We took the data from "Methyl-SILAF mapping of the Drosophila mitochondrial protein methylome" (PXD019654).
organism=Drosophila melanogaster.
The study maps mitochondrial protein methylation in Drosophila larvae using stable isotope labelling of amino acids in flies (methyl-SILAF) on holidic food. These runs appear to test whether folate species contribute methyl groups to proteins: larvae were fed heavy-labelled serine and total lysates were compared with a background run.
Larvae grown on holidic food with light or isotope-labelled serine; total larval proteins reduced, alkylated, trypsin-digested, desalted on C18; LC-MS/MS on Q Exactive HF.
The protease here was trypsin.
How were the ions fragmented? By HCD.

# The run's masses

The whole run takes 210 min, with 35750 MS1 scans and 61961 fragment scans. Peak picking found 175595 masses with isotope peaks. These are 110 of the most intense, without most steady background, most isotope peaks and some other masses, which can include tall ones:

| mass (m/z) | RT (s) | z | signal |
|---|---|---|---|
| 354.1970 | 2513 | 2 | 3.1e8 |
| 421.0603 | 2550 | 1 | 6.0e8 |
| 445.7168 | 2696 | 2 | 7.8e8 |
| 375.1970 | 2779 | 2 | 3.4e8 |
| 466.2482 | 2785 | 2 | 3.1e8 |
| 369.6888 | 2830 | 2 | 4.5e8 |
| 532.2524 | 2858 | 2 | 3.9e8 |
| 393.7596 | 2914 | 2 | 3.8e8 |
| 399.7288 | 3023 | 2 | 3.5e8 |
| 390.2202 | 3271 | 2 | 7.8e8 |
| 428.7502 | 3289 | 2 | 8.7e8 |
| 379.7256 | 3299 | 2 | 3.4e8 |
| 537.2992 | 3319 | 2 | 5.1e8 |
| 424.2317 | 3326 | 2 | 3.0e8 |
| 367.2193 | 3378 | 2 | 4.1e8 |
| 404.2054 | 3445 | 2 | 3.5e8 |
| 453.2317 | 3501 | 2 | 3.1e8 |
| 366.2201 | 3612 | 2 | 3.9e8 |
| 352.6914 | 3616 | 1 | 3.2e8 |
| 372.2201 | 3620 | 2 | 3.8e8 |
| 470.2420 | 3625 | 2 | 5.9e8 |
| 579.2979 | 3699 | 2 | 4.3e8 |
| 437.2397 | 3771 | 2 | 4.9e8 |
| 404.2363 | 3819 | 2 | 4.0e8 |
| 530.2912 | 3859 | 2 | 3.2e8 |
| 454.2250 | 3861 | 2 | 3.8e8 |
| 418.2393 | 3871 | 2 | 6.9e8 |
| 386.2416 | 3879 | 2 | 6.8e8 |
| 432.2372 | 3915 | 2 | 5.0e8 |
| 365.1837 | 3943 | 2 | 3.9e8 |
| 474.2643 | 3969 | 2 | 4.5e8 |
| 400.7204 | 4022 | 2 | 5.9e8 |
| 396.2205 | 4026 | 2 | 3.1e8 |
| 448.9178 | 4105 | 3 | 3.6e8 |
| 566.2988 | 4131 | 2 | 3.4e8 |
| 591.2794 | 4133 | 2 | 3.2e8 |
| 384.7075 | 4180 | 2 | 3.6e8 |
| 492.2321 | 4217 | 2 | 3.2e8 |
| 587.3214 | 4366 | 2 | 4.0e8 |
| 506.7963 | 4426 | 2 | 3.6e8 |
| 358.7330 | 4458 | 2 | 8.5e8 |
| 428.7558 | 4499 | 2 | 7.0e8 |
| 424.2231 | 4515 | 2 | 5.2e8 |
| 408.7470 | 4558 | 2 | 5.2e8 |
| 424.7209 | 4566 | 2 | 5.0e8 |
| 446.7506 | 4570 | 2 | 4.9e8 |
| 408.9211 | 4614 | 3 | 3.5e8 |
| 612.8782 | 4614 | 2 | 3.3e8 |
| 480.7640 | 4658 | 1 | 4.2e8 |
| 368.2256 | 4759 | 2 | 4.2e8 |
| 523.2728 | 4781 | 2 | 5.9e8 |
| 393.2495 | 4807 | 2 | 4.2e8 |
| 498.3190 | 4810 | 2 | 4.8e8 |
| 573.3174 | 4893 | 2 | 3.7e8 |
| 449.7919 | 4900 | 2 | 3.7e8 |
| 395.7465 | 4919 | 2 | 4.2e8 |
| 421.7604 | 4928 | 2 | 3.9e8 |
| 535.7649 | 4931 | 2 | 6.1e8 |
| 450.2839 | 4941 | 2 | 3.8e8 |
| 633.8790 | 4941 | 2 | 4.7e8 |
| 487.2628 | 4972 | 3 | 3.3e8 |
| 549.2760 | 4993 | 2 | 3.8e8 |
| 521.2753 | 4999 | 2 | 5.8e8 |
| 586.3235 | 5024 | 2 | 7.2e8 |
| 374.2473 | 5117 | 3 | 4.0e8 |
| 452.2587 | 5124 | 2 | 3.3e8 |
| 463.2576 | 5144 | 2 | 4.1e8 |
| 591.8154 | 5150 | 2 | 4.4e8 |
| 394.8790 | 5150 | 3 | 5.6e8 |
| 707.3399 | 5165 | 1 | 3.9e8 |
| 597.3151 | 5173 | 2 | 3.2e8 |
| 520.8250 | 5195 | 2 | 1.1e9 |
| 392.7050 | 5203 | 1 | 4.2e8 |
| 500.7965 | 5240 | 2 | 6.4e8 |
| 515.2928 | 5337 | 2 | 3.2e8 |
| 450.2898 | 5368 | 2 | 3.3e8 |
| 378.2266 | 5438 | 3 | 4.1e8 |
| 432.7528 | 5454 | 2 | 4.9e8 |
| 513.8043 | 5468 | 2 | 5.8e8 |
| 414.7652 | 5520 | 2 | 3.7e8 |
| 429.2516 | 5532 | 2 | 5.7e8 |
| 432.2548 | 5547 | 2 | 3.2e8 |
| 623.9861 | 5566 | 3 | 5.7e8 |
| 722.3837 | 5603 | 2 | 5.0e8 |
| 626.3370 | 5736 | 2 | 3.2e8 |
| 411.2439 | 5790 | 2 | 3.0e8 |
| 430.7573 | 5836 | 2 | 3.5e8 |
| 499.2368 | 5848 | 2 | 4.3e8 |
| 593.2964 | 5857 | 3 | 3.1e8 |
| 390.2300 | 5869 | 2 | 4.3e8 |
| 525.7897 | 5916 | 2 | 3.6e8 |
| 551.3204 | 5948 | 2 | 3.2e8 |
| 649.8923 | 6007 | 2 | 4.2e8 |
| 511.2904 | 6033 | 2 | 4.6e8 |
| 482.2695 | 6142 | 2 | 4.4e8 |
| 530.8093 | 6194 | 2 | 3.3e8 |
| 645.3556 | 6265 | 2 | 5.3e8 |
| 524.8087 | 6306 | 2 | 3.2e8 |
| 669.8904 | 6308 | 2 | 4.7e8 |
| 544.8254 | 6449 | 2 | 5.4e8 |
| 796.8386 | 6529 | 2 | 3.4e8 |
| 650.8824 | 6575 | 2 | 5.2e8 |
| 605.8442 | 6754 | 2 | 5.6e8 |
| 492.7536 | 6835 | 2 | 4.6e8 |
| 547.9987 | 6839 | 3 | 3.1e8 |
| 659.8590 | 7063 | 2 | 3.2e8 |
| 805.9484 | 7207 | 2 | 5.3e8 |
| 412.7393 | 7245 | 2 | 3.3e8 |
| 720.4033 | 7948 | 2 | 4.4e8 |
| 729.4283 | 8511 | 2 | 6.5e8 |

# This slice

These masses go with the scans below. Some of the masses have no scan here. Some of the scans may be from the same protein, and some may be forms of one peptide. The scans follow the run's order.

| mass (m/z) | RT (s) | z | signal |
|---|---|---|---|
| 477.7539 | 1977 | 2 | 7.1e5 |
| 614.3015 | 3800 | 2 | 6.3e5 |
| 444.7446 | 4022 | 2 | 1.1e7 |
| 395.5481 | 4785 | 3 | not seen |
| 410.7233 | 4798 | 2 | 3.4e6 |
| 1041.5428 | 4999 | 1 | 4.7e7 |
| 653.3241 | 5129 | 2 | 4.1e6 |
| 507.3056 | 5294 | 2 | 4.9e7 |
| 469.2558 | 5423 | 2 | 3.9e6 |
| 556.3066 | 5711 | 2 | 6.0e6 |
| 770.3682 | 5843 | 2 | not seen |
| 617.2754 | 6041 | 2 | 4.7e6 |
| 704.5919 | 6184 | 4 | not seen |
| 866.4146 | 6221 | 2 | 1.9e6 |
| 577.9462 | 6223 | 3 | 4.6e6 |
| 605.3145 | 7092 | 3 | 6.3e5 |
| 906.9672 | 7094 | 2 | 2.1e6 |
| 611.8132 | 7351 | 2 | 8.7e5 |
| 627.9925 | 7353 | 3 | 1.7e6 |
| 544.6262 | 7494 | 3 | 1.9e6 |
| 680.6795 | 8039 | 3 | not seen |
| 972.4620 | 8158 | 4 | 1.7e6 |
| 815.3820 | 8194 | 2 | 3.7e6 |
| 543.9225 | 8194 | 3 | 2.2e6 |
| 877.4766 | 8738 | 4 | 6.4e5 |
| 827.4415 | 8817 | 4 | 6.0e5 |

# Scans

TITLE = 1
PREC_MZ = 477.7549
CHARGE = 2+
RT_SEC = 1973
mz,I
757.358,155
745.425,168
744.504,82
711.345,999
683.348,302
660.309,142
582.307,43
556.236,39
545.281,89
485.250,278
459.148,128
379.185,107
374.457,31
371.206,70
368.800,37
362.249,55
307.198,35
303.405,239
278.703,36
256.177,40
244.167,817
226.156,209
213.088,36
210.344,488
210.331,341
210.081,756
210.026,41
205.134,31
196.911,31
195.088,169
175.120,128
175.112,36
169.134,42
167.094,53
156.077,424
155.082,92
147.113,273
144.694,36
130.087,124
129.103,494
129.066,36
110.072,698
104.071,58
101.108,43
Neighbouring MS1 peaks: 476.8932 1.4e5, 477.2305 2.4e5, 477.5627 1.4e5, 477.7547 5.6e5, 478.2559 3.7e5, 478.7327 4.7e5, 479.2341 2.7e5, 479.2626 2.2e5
Identified fragments: 147.113 [y1]; 244.167 [y2]; 256.177 [b2]; 371.206 [b3]; 485.250 [b4]; 582.307 [b5]; 711.345 [b6]; 129.103 [y1-H2O]; 130.087 [y1-NH3]; 226.156 [y2-H2O]; 683.348 [a6]; 101.108 [imm K]
Candidate sequences: {"VRDNPEPK": "99%"}

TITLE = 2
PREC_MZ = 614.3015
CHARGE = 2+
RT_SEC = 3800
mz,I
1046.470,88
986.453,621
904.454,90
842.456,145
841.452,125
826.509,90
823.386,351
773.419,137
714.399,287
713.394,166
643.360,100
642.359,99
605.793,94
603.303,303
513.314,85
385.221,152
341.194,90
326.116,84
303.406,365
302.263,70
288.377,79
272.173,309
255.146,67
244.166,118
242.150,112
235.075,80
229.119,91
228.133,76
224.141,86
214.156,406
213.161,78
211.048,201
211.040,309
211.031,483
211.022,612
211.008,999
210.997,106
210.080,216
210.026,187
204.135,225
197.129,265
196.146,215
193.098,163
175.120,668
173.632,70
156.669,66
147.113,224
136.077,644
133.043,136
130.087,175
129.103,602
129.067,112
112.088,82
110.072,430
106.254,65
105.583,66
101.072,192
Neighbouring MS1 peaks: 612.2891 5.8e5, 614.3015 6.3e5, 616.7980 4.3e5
Identified fragments: 175.120 [y1]; 603.303 [y4]; 823.386 [y6]; 986.453 [y7]; 242.150 [b2]; 224.141 [b2-H2O]; 101.072 [a1]; 214.156 [a2]; 605.793 [parent-NH3++]; 110.072 [imm H]; 112.088 [imm R-NH3]; 136.077 [imm Y]
Candidate sequences: {"QIYGYYQHR": "65%"}

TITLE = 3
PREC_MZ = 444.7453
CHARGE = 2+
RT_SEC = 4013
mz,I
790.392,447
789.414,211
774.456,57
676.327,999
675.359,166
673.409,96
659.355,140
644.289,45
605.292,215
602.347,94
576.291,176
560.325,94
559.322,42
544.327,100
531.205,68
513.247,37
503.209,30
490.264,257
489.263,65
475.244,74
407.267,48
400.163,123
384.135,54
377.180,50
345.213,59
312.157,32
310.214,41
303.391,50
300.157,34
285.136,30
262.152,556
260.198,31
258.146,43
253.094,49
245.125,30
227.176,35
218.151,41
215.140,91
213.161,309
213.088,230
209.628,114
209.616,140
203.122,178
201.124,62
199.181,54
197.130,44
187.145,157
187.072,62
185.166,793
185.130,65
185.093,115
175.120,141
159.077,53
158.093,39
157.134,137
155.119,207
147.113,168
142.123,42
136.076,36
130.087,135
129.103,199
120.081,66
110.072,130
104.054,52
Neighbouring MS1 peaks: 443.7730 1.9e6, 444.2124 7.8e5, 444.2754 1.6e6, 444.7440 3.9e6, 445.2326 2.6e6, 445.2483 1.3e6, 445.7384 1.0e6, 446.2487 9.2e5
Identified fragments: 175.120 [y1]; 262.152 [y2]; 377.180 [y3]; 490.264 [y4]; 605.292 [y5]; 676.327 [y6]; 789.414 [y7]; 213.161 [b2]; 158.093 [y1-NH3]; 245.125 [y2-NH3]; 185.166 [a2]; 157.134 [internal-LA-CO]; 159.077 [internal-AD-CO]; 185.130 [internal-LA]; 187.072 [internal-AD]; 300.157 [internal-LAD]
Candidate sequences: {"VLADLDSR": "99%"}
Likely co-fragmented peptide: VMDHFIK [z=2] - 147.113 [y1]; 260.198 [y2]; 407.267 [y3]; 544.327 [y4]; 659.355 [y5]; 790.392 [y6]

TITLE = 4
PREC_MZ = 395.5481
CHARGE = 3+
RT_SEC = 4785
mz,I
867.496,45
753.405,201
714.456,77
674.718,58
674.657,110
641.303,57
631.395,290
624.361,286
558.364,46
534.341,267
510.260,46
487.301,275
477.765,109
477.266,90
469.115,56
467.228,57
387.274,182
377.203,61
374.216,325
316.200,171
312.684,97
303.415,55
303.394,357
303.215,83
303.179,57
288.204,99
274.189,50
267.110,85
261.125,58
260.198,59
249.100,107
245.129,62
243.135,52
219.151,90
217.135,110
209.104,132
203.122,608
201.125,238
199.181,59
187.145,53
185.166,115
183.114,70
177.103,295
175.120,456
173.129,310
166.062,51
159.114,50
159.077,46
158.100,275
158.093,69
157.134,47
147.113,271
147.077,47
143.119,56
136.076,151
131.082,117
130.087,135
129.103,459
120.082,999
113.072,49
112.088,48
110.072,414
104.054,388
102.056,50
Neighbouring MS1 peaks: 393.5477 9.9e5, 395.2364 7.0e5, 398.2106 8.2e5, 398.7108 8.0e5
Identified fragments: 175.120 [y1]; 303.179 [y2]; 374.216 [y3]; 487.301 [y4]; 624.361 [y5]; 312.684 [y5++]; 753.405 [y6]; 377.203 [y6++]; 477.266 [y8++]; 158.093 [y1-NH3]; 203.122 [a2]; 467.228 [internal-SLEH]; 102.056 [imm E]; 104.054 [imm M]; 110.072 [imm H]; 112.088 [imm R-NH3]; 477.765 [y8++ iso1]
Candidate sequences: {"MVSLEHIAQR at M+1": "99%"}

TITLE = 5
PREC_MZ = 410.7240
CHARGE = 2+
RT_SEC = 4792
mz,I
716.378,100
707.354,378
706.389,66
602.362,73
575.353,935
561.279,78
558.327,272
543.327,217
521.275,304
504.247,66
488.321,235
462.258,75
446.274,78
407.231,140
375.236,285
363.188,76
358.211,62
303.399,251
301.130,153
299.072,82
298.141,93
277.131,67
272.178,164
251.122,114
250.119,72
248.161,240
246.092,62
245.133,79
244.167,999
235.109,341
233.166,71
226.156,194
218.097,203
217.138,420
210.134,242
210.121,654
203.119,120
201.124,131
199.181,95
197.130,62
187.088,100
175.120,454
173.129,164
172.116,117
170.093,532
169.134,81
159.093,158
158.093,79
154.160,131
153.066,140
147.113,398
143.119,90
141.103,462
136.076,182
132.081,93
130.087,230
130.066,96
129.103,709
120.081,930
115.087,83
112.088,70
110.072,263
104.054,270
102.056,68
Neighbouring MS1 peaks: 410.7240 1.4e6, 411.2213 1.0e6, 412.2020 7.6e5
Identified fragments: 175.120 [y1]; 375.236 [y3]; 488.321 [y4]; 575.353 [y5]; 706.389 [y6]; 246.092 [b2]; 158.093 [y1-NH3]; 358.211 [y3-NH3]; 558.327 [y5-NH3]; 218.097 [a2]; 104.054 [imm M]; 112.088 [imm R-NH3]
Candidate sequences: {"NMSISLR": "99%"}

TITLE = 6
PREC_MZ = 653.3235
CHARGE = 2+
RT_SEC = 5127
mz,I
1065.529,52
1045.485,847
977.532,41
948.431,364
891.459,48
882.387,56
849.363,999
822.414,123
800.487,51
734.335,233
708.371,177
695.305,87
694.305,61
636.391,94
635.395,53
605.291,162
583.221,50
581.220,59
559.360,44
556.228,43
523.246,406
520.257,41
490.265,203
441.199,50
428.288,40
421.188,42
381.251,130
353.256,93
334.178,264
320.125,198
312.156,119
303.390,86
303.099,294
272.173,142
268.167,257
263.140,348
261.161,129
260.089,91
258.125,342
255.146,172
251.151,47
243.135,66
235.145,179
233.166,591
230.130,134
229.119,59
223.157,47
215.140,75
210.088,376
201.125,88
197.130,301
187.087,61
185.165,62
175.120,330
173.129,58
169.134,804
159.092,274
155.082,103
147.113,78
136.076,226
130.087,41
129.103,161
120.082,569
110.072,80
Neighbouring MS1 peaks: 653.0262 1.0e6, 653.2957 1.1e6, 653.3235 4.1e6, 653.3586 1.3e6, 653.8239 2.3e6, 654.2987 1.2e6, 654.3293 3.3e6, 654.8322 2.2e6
Identified fragments: 175.120 [y1]; 490.265 [y4]; 605.291 [y5]; 734.335 [y6]; 849.363 [y7]; 948.431 [y8]; 1045.485 [y9]; 523.246 [y9++]; 261.161 [b2]; 233.166 [a2]; 169.134 [internal-PV-CO]; 173.129 [internal-TV-CO]; 197.130 [internal-PV]; 201.125 [internal-TV]; 312.156 [internal-PVD]; 441.199 [internal-PVDE]; 556.228 [internal-PVDED]; 120.082 [imm F]
Candidate sequences: {"FLPVDEDTVDR": "99%"}
Likely co-fragmented peptide: SGDYWLC[Carbamidomethyl]NC[Carbamidomethyl]K [z=2] - 147.113 [y1]; 260.089 [b3]; 421.188 [y3]; 581.220 [y4]; 694.305 [y5]

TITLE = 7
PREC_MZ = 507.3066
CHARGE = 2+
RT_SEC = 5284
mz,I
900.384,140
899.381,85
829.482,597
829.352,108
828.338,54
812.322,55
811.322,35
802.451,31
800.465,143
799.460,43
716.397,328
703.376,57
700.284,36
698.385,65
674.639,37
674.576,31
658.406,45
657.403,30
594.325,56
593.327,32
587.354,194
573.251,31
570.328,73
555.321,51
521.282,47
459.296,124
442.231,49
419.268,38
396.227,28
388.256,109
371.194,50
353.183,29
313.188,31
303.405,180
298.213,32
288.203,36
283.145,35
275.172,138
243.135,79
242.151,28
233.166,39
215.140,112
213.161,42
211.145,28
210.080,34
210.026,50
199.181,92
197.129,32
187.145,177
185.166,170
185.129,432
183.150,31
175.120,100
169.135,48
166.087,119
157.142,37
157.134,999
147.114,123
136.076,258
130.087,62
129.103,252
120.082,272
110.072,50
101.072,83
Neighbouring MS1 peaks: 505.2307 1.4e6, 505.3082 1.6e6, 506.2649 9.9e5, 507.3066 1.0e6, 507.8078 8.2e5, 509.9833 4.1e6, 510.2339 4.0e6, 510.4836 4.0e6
Identified fragments: -
Candidate sequences: unidentified

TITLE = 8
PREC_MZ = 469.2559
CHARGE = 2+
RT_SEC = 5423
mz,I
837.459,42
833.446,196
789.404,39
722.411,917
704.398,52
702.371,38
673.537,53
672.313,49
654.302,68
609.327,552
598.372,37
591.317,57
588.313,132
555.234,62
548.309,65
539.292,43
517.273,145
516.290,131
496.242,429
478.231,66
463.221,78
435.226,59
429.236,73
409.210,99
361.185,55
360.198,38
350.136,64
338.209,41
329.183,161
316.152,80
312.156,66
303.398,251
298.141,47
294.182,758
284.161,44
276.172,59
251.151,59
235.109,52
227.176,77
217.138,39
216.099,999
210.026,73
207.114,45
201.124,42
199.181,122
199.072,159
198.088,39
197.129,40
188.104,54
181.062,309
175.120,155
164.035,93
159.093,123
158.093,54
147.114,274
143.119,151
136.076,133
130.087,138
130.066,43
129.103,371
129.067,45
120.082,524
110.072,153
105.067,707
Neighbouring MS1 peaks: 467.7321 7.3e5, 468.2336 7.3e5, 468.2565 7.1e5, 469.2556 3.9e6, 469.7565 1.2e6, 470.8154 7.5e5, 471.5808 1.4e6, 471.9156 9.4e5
Identified fragments: 147.114 [y1]; 294.182 [y2]; 409.210 [y3]; 496.242 [y4]; 609.327 [y5]; 722.411 [y6]; 216.099 [b2]; 329.183 [b3]; 129.103 [y1-H2O]; 130.087 [y1-NH3]; 276.172 [y2-H2O]; 478.231 [y4-H2O]; 591.317 [y5-H2O]; 704.398 [y6-H2O]; 833.446 [y7-NH3]; 198.088 [b2-H2O]; 199.072 [b2-NH3]; 312.156 [b3-NH3]; 188.104 [a2]; 199.181 [internal-LL-CO]; 201.124 [internal-LS]; 227.176 [internal-LL]; 298.141 [internal-LSD-H2O]; 316.152 [internal-LSD]; 350.136 [internal-SDF]; 429.236 [internal-LLSD]; 463.221 [internal-LSDF]; 120.082 [imm F]
Candidate sequences: {"SQLLSDFK": "99%"}

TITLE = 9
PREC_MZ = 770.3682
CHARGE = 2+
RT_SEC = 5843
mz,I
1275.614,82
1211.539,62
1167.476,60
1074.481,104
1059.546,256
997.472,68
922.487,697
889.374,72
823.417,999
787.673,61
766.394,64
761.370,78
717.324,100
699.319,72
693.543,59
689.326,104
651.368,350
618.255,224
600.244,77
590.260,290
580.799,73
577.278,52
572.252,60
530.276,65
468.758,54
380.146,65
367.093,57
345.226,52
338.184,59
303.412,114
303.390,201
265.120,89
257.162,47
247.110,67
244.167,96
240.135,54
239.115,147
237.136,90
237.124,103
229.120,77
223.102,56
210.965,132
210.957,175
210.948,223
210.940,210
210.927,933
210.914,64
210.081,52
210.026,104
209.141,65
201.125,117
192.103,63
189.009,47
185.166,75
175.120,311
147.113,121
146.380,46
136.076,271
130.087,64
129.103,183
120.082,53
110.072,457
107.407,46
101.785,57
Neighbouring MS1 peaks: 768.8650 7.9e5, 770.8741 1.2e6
Identified fragments: 175.120 [y1]; 651.368 [y5]; 766.394 [y6]; 823.417 [y7]; 922.487 [y8]; 1059.546 [y9]; 530.276 [y9++]; 580.799 [y10++]; 1275.614 [y11]; 265.120 [b2]; 380.146 [b3]; 618.255 [b5]; 717.324 [b6]; 889.374 [b8]; 1167.476 [b10]; 257.162 [y2-NH3]; 247.110 [b2-H2O]; 600.244 [b5-H2O]; 699.319 [b6-H2O]; 237.124 [a2]; 590.260 [a5]; 689.326 [a6]; 761.370 [parent-H2O++]; 209.141 [internal-HV-CO]; 237.136 [internal-HV]; 239.115 [internal-TH]; 338.184 [internal-THV]; 110.072 [imm H]; 120.082 [imm F]; 136.076 [imm Y]
Candidate sequences: {"YTDTHVGDMFVVR": "99%"}

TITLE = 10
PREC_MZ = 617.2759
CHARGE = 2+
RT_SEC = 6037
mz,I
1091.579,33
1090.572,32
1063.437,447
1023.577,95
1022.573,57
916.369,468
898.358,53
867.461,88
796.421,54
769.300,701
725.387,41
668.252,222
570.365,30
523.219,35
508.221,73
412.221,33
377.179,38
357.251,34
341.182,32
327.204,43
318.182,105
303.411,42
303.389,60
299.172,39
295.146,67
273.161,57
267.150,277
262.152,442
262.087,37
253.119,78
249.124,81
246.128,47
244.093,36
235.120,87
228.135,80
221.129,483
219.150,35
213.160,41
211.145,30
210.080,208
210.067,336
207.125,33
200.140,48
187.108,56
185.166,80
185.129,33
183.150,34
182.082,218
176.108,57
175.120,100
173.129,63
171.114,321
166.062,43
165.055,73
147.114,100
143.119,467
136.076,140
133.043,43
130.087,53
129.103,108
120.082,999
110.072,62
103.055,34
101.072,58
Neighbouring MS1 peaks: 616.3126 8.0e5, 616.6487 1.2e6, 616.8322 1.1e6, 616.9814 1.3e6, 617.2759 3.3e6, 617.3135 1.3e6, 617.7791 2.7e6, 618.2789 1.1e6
Identified fragments: 175.120 [y1]; 262.152 [y2]; 377.179 [y3]; 508.221 [y4]; 668.252 [y5]; 769.300 [y6]; 916.369 [y7]; 1063.437 [y8]; 171.114 [b2]; 318.182 [b3]; 898.358 [y7-H2O]; 523.219 [y8-H2O++]; 143.119 [a2]; 221.129 [internal-FT-CO]; 249.124 [internal-FT]; 262.087 [internal-TC[Carbamidomethyl]]; 267.150 [internal-FF-CO]; 295.146 [internal-FF]; 120.082 [imm F]; 133.043 [imm C(cam)]
Candidate sequences: {"AVFFTC[Carbamidomethyl]MDSR": "99%"}

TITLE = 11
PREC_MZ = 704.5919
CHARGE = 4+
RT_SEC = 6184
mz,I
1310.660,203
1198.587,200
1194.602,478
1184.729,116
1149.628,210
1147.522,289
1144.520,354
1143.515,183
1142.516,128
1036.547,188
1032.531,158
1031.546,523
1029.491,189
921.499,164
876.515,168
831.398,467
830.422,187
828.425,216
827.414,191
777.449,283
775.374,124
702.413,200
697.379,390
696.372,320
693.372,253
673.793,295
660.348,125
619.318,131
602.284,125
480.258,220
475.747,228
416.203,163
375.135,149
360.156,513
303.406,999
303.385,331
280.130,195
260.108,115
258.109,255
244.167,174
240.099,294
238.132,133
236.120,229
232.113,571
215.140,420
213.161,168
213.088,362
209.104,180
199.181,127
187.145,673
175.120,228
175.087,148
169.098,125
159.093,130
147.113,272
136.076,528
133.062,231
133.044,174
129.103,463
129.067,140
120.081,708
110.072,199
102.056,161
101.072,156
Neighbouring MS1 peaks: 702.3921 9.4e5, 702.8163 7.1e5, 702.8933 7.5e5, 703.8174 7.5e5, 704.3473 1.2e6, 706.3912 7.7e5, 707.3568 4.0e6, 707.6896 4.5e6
Identified fragments: 175.120 [y1]; 619.318 [y6]; 831.398 [y8]; 416.203 [y8++]; 1144.520 [y11]; 1310.660 [b10]; 101.072 [imm Q]; 102.056 [imm E]; 110.072 [imm H]; 120.081 [imm F]; 136.076 [imm Y]; 159.093 [imm W]
Candidate sequences: {"WHKEPIQEYVPFDPDTPDQSASAR at M+2": "60%"}

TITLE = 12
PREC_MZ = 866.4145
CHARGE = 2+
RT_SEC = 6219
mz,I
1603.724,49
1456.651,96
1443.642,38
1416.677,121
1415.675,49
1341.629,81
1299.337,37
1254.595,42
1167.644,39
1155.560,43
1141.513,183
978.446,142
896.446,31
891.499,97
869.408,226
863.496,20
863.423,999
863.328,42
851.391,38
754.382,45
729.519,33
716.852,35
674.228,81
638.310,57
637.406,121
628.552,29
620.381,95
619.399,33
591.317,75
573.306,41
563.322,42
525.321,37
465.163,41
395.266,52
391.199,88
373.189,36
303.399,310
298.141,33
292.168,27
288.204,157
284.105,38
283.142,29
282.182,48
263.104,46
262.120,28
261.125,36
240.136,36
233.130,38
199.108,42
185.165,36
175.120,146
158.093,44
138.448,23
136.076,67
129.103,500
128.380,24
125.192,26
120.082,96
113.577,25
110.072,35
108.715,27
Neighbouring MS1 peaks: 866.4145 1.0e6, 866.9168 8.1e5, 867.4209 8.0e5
Identified fragments: 175.120 [y1]; 638.310 [y6]; 863.423 [y8]; 978.446 [y9]; 1141.513 [y10]; 1254.595 [y11]; 1341.629 [y12]; 1456.651 [y13]; 1603.724 [y14]; 391.199 [b3]; 591.317 [b5]; 754.382 [b6]; 869.408 [b7]; 158.093 [y1-NH3]; 373.189 [b3-H2O]; 573.306 [b5-H2O]; 851.391 [b7-H2O]; 563.322 [a5]; 263.104 [internal-FD]; 283.142 [internal-PQG]; 120.082 [imm F]; 136.076 [imm Y]
Candidate sequences: {"KFDSLYDPQGGMAFR": "99%"}

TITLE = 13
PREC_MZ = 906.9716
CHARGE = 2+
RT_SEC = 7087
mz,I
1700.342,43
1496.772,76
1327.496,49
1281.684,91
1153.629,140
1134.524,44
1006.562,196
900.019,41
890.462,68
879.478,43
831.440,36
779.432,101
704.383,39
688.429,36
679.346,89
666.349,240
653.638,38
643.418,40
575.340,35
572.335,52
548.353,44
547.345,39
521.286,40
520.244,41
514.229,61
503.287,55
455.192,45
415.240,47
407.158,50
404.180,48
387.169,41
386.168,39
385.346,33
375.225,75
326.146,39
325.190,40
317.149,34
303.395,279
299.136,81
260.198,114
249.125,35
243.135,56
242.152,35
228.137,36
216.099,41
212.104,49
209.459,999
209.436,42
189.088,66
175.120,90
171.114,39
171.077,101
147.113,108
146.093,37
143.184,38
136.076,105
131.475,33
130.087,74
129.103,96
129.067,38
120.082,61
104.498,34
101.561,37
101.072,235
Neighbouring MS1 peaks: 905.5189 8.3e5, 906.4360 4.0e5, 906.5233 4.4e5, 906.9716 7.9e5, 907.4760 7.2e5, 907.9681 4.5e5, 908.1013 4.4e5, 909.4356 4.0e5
Identified fragments: 147.113 [y1]; 260.198 [y2]; 375.225 [y3]; 503.287 [y4]; 666.349 [y5]; 779.432 [y6]; 1006.562 [y8]; 1153.629 [y9]; 1281.684 [y10]; 1496.772 [y12]; 189.088 [b2]; 317.149 [b3]; 404.180 [b4]; 129.103 [y1-H2O]; 130.087 [y1-NH3]; 890.462 [y7-NH3]; 171.077 [b2-H2O]; 299.136 [b3-H2O]; 386.168 [b4-H2O]; 514.229 [b5-H2O]; 407.158 [internal-YQD]; 520.244 [internal-IYQD]; 101.072 [imm Q]; 120.082 [imm F]; 136.076 [imm Y]
Candidate sequences: {"STQSQQFVQIYQDLK": "90%"}

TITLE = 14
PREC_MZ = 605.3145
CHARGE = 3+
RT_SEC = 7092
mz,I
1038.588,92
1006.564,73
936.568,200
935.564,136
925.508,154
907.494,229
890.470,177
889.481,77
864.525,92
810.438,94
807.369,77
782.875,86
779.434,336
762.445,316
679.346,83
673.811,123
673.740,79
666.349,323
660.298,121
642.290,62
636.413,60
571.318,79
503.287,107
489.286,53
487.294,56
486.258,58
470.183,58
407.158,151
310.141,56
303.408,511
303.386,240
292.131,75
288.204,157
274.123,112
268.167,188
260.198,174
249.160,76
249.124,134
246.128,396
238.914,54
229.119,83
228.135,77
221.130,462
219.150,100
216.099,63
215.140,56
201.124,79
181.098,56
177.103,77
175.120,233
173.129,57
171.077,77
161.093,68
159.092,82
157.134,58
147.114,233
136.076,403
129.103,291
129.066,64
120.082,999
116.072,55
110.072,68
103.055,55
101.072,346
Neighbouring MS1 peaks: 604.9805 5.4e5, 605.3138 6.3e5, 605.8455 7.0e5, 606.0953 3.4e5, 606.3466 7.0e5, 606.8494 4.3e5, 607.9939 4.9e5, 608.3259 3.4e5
Identified fragments: 147.114 [y1]; 260.198 [y2]; 503.287 [y4]; 666.349 [y5]; 779.434 [y6]; 907.494 [y7]; 1006.564 [y8]; 660.298 [b6]; 807.369 [b7]; 129.103 [y1-H2O]; 486.258 [y4-NH3]; 889.481 [y7-H2O]; 890.470 [y7-NH3]; 171.077 [b2-H2O]; 642.290 [b6-H2O]; 161.093 [a2]; 407.158 [internal-YQD]; 101.072 [imm Q]; 120.082 [imm F]; 136.076 [imm Y]
Candidate sequences: {"STQSQQFVQIYQDLK at M+1": "99%"}

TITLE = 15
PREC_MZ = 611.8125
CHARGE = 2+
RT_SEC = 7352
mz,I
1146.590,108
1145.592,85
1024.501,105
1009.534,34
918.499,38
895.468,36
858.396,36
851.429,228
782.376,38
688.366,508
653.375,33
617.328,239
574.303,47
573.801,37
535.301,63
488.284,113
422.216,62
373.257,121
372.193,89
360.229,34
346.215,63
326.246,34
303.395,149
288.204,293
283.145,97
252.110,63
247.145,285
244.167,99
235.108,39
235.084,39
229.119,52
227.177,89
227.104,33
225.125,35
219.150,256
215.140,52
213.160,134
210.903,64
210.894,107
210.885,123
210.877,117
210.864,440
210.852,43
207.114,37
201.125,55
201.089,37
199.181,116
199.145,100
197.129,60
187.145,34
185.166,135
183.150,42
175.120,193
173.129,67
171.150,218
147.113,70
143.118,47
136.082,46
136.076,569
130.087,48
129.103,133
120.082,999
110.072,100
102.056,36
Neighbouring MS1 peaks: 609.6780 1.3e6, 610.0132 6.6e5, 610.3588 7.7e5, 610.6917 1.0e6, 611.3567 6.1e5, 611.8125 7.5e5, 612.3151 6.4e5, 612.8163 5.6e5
Identified fragments: 175.120 [y1]; 373.257 [y3]; 488.284 [y4]; 617.328 [y5]; 688.366 [y6]; 851.429 [y7]; 225.125 [b2]; 372.193 [b3]; 207.114 [b2-H2O]; 197.129 [a2]; 171.150 [internal-VV-CO]; 199.145 [internal-VV]; 201.089 [internal-AE]; 235.108 [internal-YA]; 102.056 [imm E]; 120.082 [imm F]; 136.076 [imm Y]
Candidate sequences: {"[Gln->pyro-Glu]-QIFYAEDVVR": "99%"}

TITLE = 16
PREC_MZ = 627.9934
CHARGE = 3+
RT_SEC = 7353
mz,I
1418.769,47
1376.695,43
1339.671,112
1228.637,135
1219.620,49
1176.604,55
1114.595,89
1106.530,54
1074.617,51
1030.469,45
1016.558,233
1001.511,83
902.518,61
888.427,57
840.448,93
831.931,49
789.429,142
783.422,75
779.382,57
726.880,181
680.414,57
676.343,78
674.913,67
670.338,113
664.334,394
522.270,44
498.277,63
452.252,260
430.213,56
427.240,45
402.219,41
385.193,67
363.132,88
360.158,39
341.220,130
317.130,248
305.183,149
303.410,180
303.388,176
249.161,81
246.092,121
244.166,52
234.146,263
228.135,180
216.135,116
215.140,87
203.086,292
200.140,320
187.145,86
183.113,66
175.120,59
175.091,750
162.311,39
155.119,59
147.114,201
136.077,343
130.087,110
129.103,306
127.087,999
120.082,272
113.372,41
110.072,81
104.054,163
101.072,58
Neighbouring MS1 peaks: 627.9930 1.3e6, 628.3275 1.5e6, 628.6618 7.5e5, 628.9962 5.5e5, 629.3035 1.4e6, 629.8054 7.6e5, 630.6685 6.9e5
Identified fragments: 147.114 [y1]; 234.146 [y2]; 305.183 [y3]; 452.252 [y4]; 664.334 [y6]; 1176.604 [y10]; 1339.671 [y11]; 670.338 [y11++]; 726.880 [y12++]; 783.422 [y13++]; 840.448 [y14++]; 203.086 [b2]; 317.130 [b3]; 430.213 [b4]; 129.103 [y1-H2O]; 130.087 [y1-NH3]; 216.135 [y2-H2O]; 831.931 [y14-NH3++]; 175.091 [a2]; 402.219 [a4]; 200.140 [internal-NL-CO]; 228.135 [internal-NL]; 246.092 [internal-MN]; 341.220 [internal-NLL]; 360.158 [internal-PDF]; 101.072 [imm Q]; 104.054 [imm M]; 120.082 [imm F]; 136.077 [imm Y]
Candidate sequences: {"AMNLLYQLRDPDFASK": "99%"}

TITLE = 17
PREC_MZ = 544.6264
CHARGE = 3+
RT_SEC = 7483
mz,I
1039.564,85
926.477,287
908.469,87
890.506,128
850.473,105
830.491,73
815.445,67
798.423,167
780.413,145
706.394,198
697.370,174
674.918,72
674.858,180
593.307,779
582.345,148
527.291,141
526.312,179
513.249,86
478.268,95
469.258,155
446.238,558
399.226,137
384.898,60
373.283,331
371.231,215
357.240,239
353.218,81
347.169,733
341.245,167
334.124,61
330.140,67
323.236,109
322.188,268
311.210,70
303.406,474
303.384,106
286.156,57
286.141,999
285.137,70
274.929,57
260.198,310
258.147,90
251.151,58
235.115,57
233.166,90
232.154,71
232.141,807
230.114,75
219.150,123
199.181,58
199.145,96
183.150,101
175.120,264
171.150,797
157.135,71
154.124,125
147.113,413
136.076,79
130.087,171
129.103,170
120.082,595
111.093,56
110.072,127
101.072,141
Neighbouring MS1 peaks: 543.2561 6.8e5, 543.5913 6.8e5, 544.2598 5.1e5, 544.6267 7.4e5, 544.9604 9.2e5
Identified fragments: 175.120 [y1]; 232.141 [y2]; 347.169 [y3]; 446.238 [y4]; 593.307 [y5]; 706.394 [y6]; 322.188 [b3]; 469.258 [b4]; 582.345 [b5]; 697.370 [b6]; 798.423 [b7]; 926.477 [b8]; 1039.564 [b9]; 330.140 [y3-NH3]; 780.413 [b7-H2O]; 908.469 [b8-H2O]; 157.135 [a2]; 230.114 [internal-TQ]; 251.151 [internal-LH]; 285.137 [internal-HF]; 513.249 [internal-HFLD]; 101.072 [imm Q]; 110.072 [imm H]; 120.082 [imm F]
Candidate sequences: {"ALHFLDTQIFVDGR": "99%"}

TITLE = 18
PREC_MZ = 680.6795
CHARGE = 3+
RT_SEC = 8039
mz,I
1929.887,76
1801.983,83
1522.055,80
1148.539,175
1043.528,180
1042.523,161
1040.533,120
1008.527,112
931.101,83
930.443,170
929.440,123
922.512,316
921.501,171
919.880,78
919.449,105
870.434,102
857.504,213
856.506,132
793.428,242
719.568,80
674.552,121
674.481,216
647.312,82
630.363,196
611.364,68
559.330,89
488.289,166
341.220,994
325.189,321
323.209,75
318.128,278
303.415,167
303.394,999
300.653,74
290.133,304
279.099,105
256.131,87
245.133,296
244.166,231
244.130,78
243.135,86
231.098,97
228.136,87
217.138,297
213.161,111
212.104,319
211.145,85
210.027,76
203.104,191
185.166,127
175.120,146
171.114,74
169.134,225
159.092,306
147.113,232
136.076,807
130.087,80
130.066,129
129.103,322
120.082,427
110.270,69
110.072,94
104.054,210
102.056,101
Identified fragments: 147.113 [y1]; 244.166 [y2]; 341.220 [y3]; 171.114 [y3++]; 488.289 [y4]; 559.330 [y5]; 630.363 [y6]; 793.428 [y7]; 231.098 [b2]; 870.434 [b7]; 1148.539 [b9]; 129.103 [y1-H2O]; 130.087 [y1-NH3]; 323.209 [y3-H2O]; 203.104 [a2]; 318.128 [a3]; 102.056 [imm E]; 120.082 [imm F]; 136.076 [imm Y]; 159.092 [imm W]
Candidate sequences: {"TEDKPIWYDVYAAFPPK": "99%"}

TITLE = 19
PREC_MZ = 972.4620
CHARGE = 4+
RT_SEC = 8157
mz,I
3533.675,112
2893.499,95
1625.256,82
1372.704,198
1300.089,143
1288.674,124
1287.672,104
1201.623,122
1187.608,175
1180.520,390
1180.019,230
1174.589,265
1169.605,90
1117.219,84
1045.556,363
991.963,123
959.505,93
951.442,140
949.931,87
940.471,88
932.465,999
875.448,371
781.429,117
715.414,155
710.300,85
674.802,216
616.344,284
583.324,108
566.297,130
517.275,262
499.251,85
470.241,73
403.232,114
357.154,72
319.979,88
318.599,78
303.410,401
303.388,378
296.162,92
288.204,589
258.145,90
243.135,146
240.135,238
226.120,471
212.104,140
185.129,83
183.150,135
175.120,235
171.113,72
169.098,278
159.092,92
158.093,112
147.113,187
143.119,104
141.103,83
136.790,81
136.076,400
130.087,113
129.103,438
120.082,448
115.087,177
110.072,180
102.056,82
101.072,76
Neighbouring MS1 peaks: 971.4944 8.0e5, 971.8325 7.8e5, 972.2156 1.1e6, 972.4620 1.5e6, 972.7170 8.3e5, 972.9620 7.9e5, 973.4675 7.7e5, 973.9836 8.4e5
Identified fragments: 175.120 [y1]; 288.204 [y2]; 403.232 [y3]; 517.275 [y4]; 616.344 [y5]; 715.414 [y6]; 875.448 [y7]; 932.465 [y8]; 1045.556 [y9]; 1174.589 [y10]; 1287.672 [y11]; 357.154 [b4]; 470.241 [b5]; 583.324 [b6]; 991.963 [b17++]; 1180.019 [b20++]; 566.297 [b6-NH3]; 158.093 [a2]; 141.103 [internal-PA-CO]; 143.119 [internal-LG-CO]; 169.098 [internal-PA]; 171.113 [internal-LG]; 185.129 [internal-AL]; 240.135 [internal-PAA]; 243.135 [internal-LE]; 101.072 [imm Q]; 102.056 [imm E]; 110.072 [imm H]; 120.082 [imm F]; 136.076 [imm Y]; 1180.520 [b20++ iso1]; 1288.674 [y11 iso1]
Candidate sequences: {"NAGNLIPHAQHFQDEYFSC[Carbamidomethyl]EPAALELGC[Carbamidomethyl]VVNDIR at M+2": "85%"}

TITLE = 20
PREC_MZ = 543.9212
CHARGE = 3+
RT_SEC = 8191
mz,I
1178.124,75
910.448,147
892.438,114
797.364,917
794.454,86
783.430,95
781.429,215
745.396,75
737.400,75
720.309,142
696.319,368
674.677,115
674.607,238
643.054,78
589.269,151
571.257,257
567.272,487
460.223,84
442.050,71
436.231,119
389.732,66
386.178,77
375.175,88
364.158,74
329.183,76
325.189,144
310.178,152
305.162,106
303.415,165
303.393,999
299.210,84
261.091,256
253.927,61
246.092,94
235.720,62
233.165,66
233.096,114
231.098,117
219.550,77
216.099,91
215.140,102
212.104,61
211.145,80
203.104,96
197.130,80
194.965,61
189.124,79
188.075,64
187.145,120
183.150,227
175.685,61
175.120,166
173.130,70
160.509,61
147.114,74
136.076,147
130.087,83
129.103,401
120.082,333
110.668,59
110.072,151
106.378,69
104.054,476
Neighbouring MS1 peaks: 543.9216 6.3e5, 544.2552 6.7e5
Identified fragments: 175.120 [y1]; 436.231 [y3]; 567.272 [y4]; 696.319 [y5]; 797.364 [y6]; 910.448 [y7]; 261.091 [b2]; 589.269 [b5]; 720.309 [b6]; 305.162 [y2-NH3]; 892.438 [y7-H2O]; 571.257 [b5-H2O]; 233.096 [a2]; 187.145 [internal-LT-CO]; 197.130 [internal-LT-H2O]; 203.104 [internal-TE-CO]; 215.140 [internal-LT]; 216.099 [internal-TN]; 231.098 [internal-TE]; 246.092 [internal-NM]; 329.183 [internal-LTN]; 460.223 [internal-LTNM]; 104.054 [imm M]; 120.082 [imm F]
Candidate sequences: {"MELTNMLTEMNFR": "99%"}

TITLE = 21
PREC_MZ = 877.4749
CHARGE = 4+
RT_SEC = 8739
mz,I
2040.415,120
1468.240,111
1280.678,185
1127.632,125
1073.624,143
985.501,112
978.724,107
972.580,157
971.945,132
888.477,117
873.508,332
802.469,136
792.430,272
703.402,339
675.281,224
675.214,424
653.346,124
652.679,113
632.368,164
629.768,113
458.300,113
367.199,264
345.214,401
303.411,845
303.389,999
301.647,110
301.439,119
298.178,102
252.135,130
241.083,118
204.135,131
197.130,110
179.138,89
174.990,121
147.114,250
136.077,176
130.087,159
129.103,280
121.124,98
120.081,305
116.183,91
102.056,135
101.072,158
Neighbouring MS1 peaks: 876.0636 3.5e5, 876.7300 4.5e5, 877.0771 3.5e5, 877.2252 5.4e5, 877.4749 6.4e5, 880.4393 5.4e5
Identified fragments: 147.114 [y1]; 345.214 [y3]; 458.300 [y4]; 632.368 [y6]; 703.402 [y7]; 802.469 [y8]; 873.508 [y9]; 972.580 [y10]; 1073.624 [y11]; 653.346 [b12++]; 129.103 [y1-H2O]; 130.087 [y1-NH3]; 1127.632 [y12-NH3]; 298.178 [internal-SLP]; 101.072 [imm Q]; 102.056 [imm E]
Candidate sequences: {"AKEALQHLDEVAVQLEQSLGEAATVAVASSLPTK at M+3": "55%", "AKEALQHLDEVAVQ[Deamidated]LEQSLGEAATVAVASSLPTK at M+2": "25%", "AKEALQHLDEVAVQLEQ[Deamidated]SLGEAATVAVASSLPTK at M+2": "5%"}
Deamidation and a 13C precursor both add about 1 Da.

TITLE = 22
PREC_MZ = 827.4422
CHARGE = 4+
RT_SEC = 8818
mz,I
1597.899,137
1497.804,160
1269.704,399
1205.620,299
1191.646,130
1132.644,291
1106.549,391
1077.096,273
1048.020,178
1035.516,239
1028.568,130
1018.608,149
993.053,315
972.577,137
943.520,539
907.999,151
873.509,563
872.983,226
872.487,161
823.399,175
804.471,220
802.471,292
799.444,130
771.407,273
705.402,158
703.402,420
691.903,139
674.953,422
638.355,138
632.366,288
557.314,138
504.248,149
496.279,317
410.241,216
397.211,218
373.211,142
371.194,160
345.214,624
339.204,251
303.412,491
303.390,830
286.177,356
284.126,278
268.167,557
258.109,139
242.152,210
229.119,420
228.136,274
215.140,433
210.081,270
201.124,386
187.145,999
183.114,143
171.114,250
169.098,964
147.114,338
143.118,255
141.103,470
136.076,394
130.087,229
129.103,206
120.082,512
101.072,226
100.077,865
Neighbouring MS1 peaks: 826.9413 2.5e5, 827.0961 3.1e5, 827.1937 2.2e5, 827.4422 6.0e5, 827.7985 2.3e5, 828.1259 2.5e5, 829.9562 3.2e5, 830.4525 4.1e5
Identified fragments: 147.114 [y1]; 345.214 [y3]; 632.366 [y6]; 703.402 [y7]; 802.471 [y8]; 873.509 [y9]; 972.577 [y10]; 1035.516 [b9]; 1106.549 [b10]; 1205.620 [b11]; 129.103 [y1-H2O]; 130.087 [y1-NH3]; 286.177 [a3]; 242.152 [internal-AVA]; 258.109 [internal-GEA]; 371.194 [internal-QLE]; 101.072 [imm Q]
Candidate sequences: {"EALQHLDEVAVQLEQSLGEAATVAVASSLPTK at M+2": "85%"}

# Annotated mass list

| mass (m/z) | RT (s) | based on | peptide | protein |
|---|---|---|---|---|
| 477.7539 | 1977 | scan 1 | VRDNPEPK | CAHbeta |
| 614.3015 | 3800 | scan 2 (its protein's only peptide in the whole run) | QIYGYYQHR (uncertain) | GH12359p (Q9VDK9), if the peptide is right (rests on one peptide) |
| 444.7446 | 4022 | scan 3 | VLADLDSR | CG13601 |
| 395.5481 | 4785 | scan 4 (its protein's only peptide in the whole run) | MVSLEHIAQR at M+1 | Abcd1 (rests on one peptide) |
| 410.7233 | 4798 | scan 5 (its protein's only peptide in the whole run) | NMSISLR | Abcd1 (rests on one peptide) |
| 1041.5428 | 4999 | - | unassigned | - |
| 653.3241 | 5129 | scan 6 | FLPVDEDTVDR | CAHbeta |
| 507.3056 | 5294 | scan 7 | unassigned | - |
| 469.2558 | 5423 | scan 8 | SQLLSDFK | mRpS23 |
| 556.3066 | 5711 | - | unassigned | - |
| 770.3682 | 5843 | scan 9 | YTDTHVGDMFVVR | CAHbeta |
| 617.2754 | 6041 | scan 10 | AVFFTC[Carbamidomethyl]MDSR | CAHbeta |
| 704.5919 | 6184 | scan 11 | WHKEPIQEYVPFDPDTPDQSASAR at M+2 (uncertain) | CG13601, if the peptide is right |
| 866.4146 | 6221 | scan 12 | KFDSLYDPQGGMAFR | CG13601 |
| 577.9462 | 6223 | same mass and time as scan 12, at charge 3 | KFDSLYDPQGGMAFR | CG13601 |
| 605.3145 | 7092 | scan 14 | STQSQQFVQIYQDLK at M+1 | mRpS23 |
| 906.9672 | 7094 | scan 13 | STQSQQFVQIYQDLK | mRpS23 |
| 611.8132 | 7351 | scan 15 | [Gln->pyro-Glu]-QIFYAEDVVR | mRpS23 |
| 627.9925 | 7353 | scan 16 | AMNLLYQLRDPDFASK | CAHbeta |
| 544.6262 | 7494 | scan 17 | ALHFLDTQIFVDGR | CG13601 |
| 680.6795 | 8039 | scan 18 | TEDKPIWYDVYAAFPPK | mRpS23 |
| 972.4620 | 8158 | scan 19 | NAGNLIPHAQHFQDEYFSC[Carbamidomethyl]EPAALELGC[Carbamidomethyl]VVNDIR at M+2 | CAHbeta |
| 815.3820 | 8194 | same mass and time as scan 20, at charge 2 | MELTNMLTEMNFR | CG13601 |
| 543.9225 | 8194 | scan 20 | MELTNMLTEMNFR | CG13601 |
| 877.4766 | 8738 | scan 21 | AKEALQHLDEVAVQLEQSLGEAATVAVASSLPTK at M+3 (uncertain) | CG13601 |
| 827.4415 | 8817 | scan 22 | EALQHLDEVAVQLEQSLGEAATVAVASSLPTK at M+2 | CG13601 |

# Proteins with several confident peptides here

- Scans 1, 6, 9, 10, 16 and 19: 6 peptides of Carbonic anhydrase (CAHbeta, Q9VHJ5). These scans cover residues 26-43, 49-95, 107-122 and 235-245 of its 255 residues.
- Scans 3, 12, 17, 20, 21 and 22: 6 peptides of Putative OPA3-like protein CG13603 (CG13601, Q9VCG3). These scans cover residues 121-133, 147-154, 186-214 and 218-251 of its 255 residues. Scan 11 may belong here too.
- Scans 4 and 5: 2 peptides of ATP-binding cassette sub-family D member 1 (Abcd1, Q7JUN3). These scans cover residues 502-508 and 617-626 of its 730 residues.
- Scans 8, 13, 14, 15 and 18: 4 peptides of Small ribosomal subunit protein mS23 (mRpS23, Q8IP62). These scans cover residues 27-43, 59-68, 89-103 and 147-154 of its 189 residues.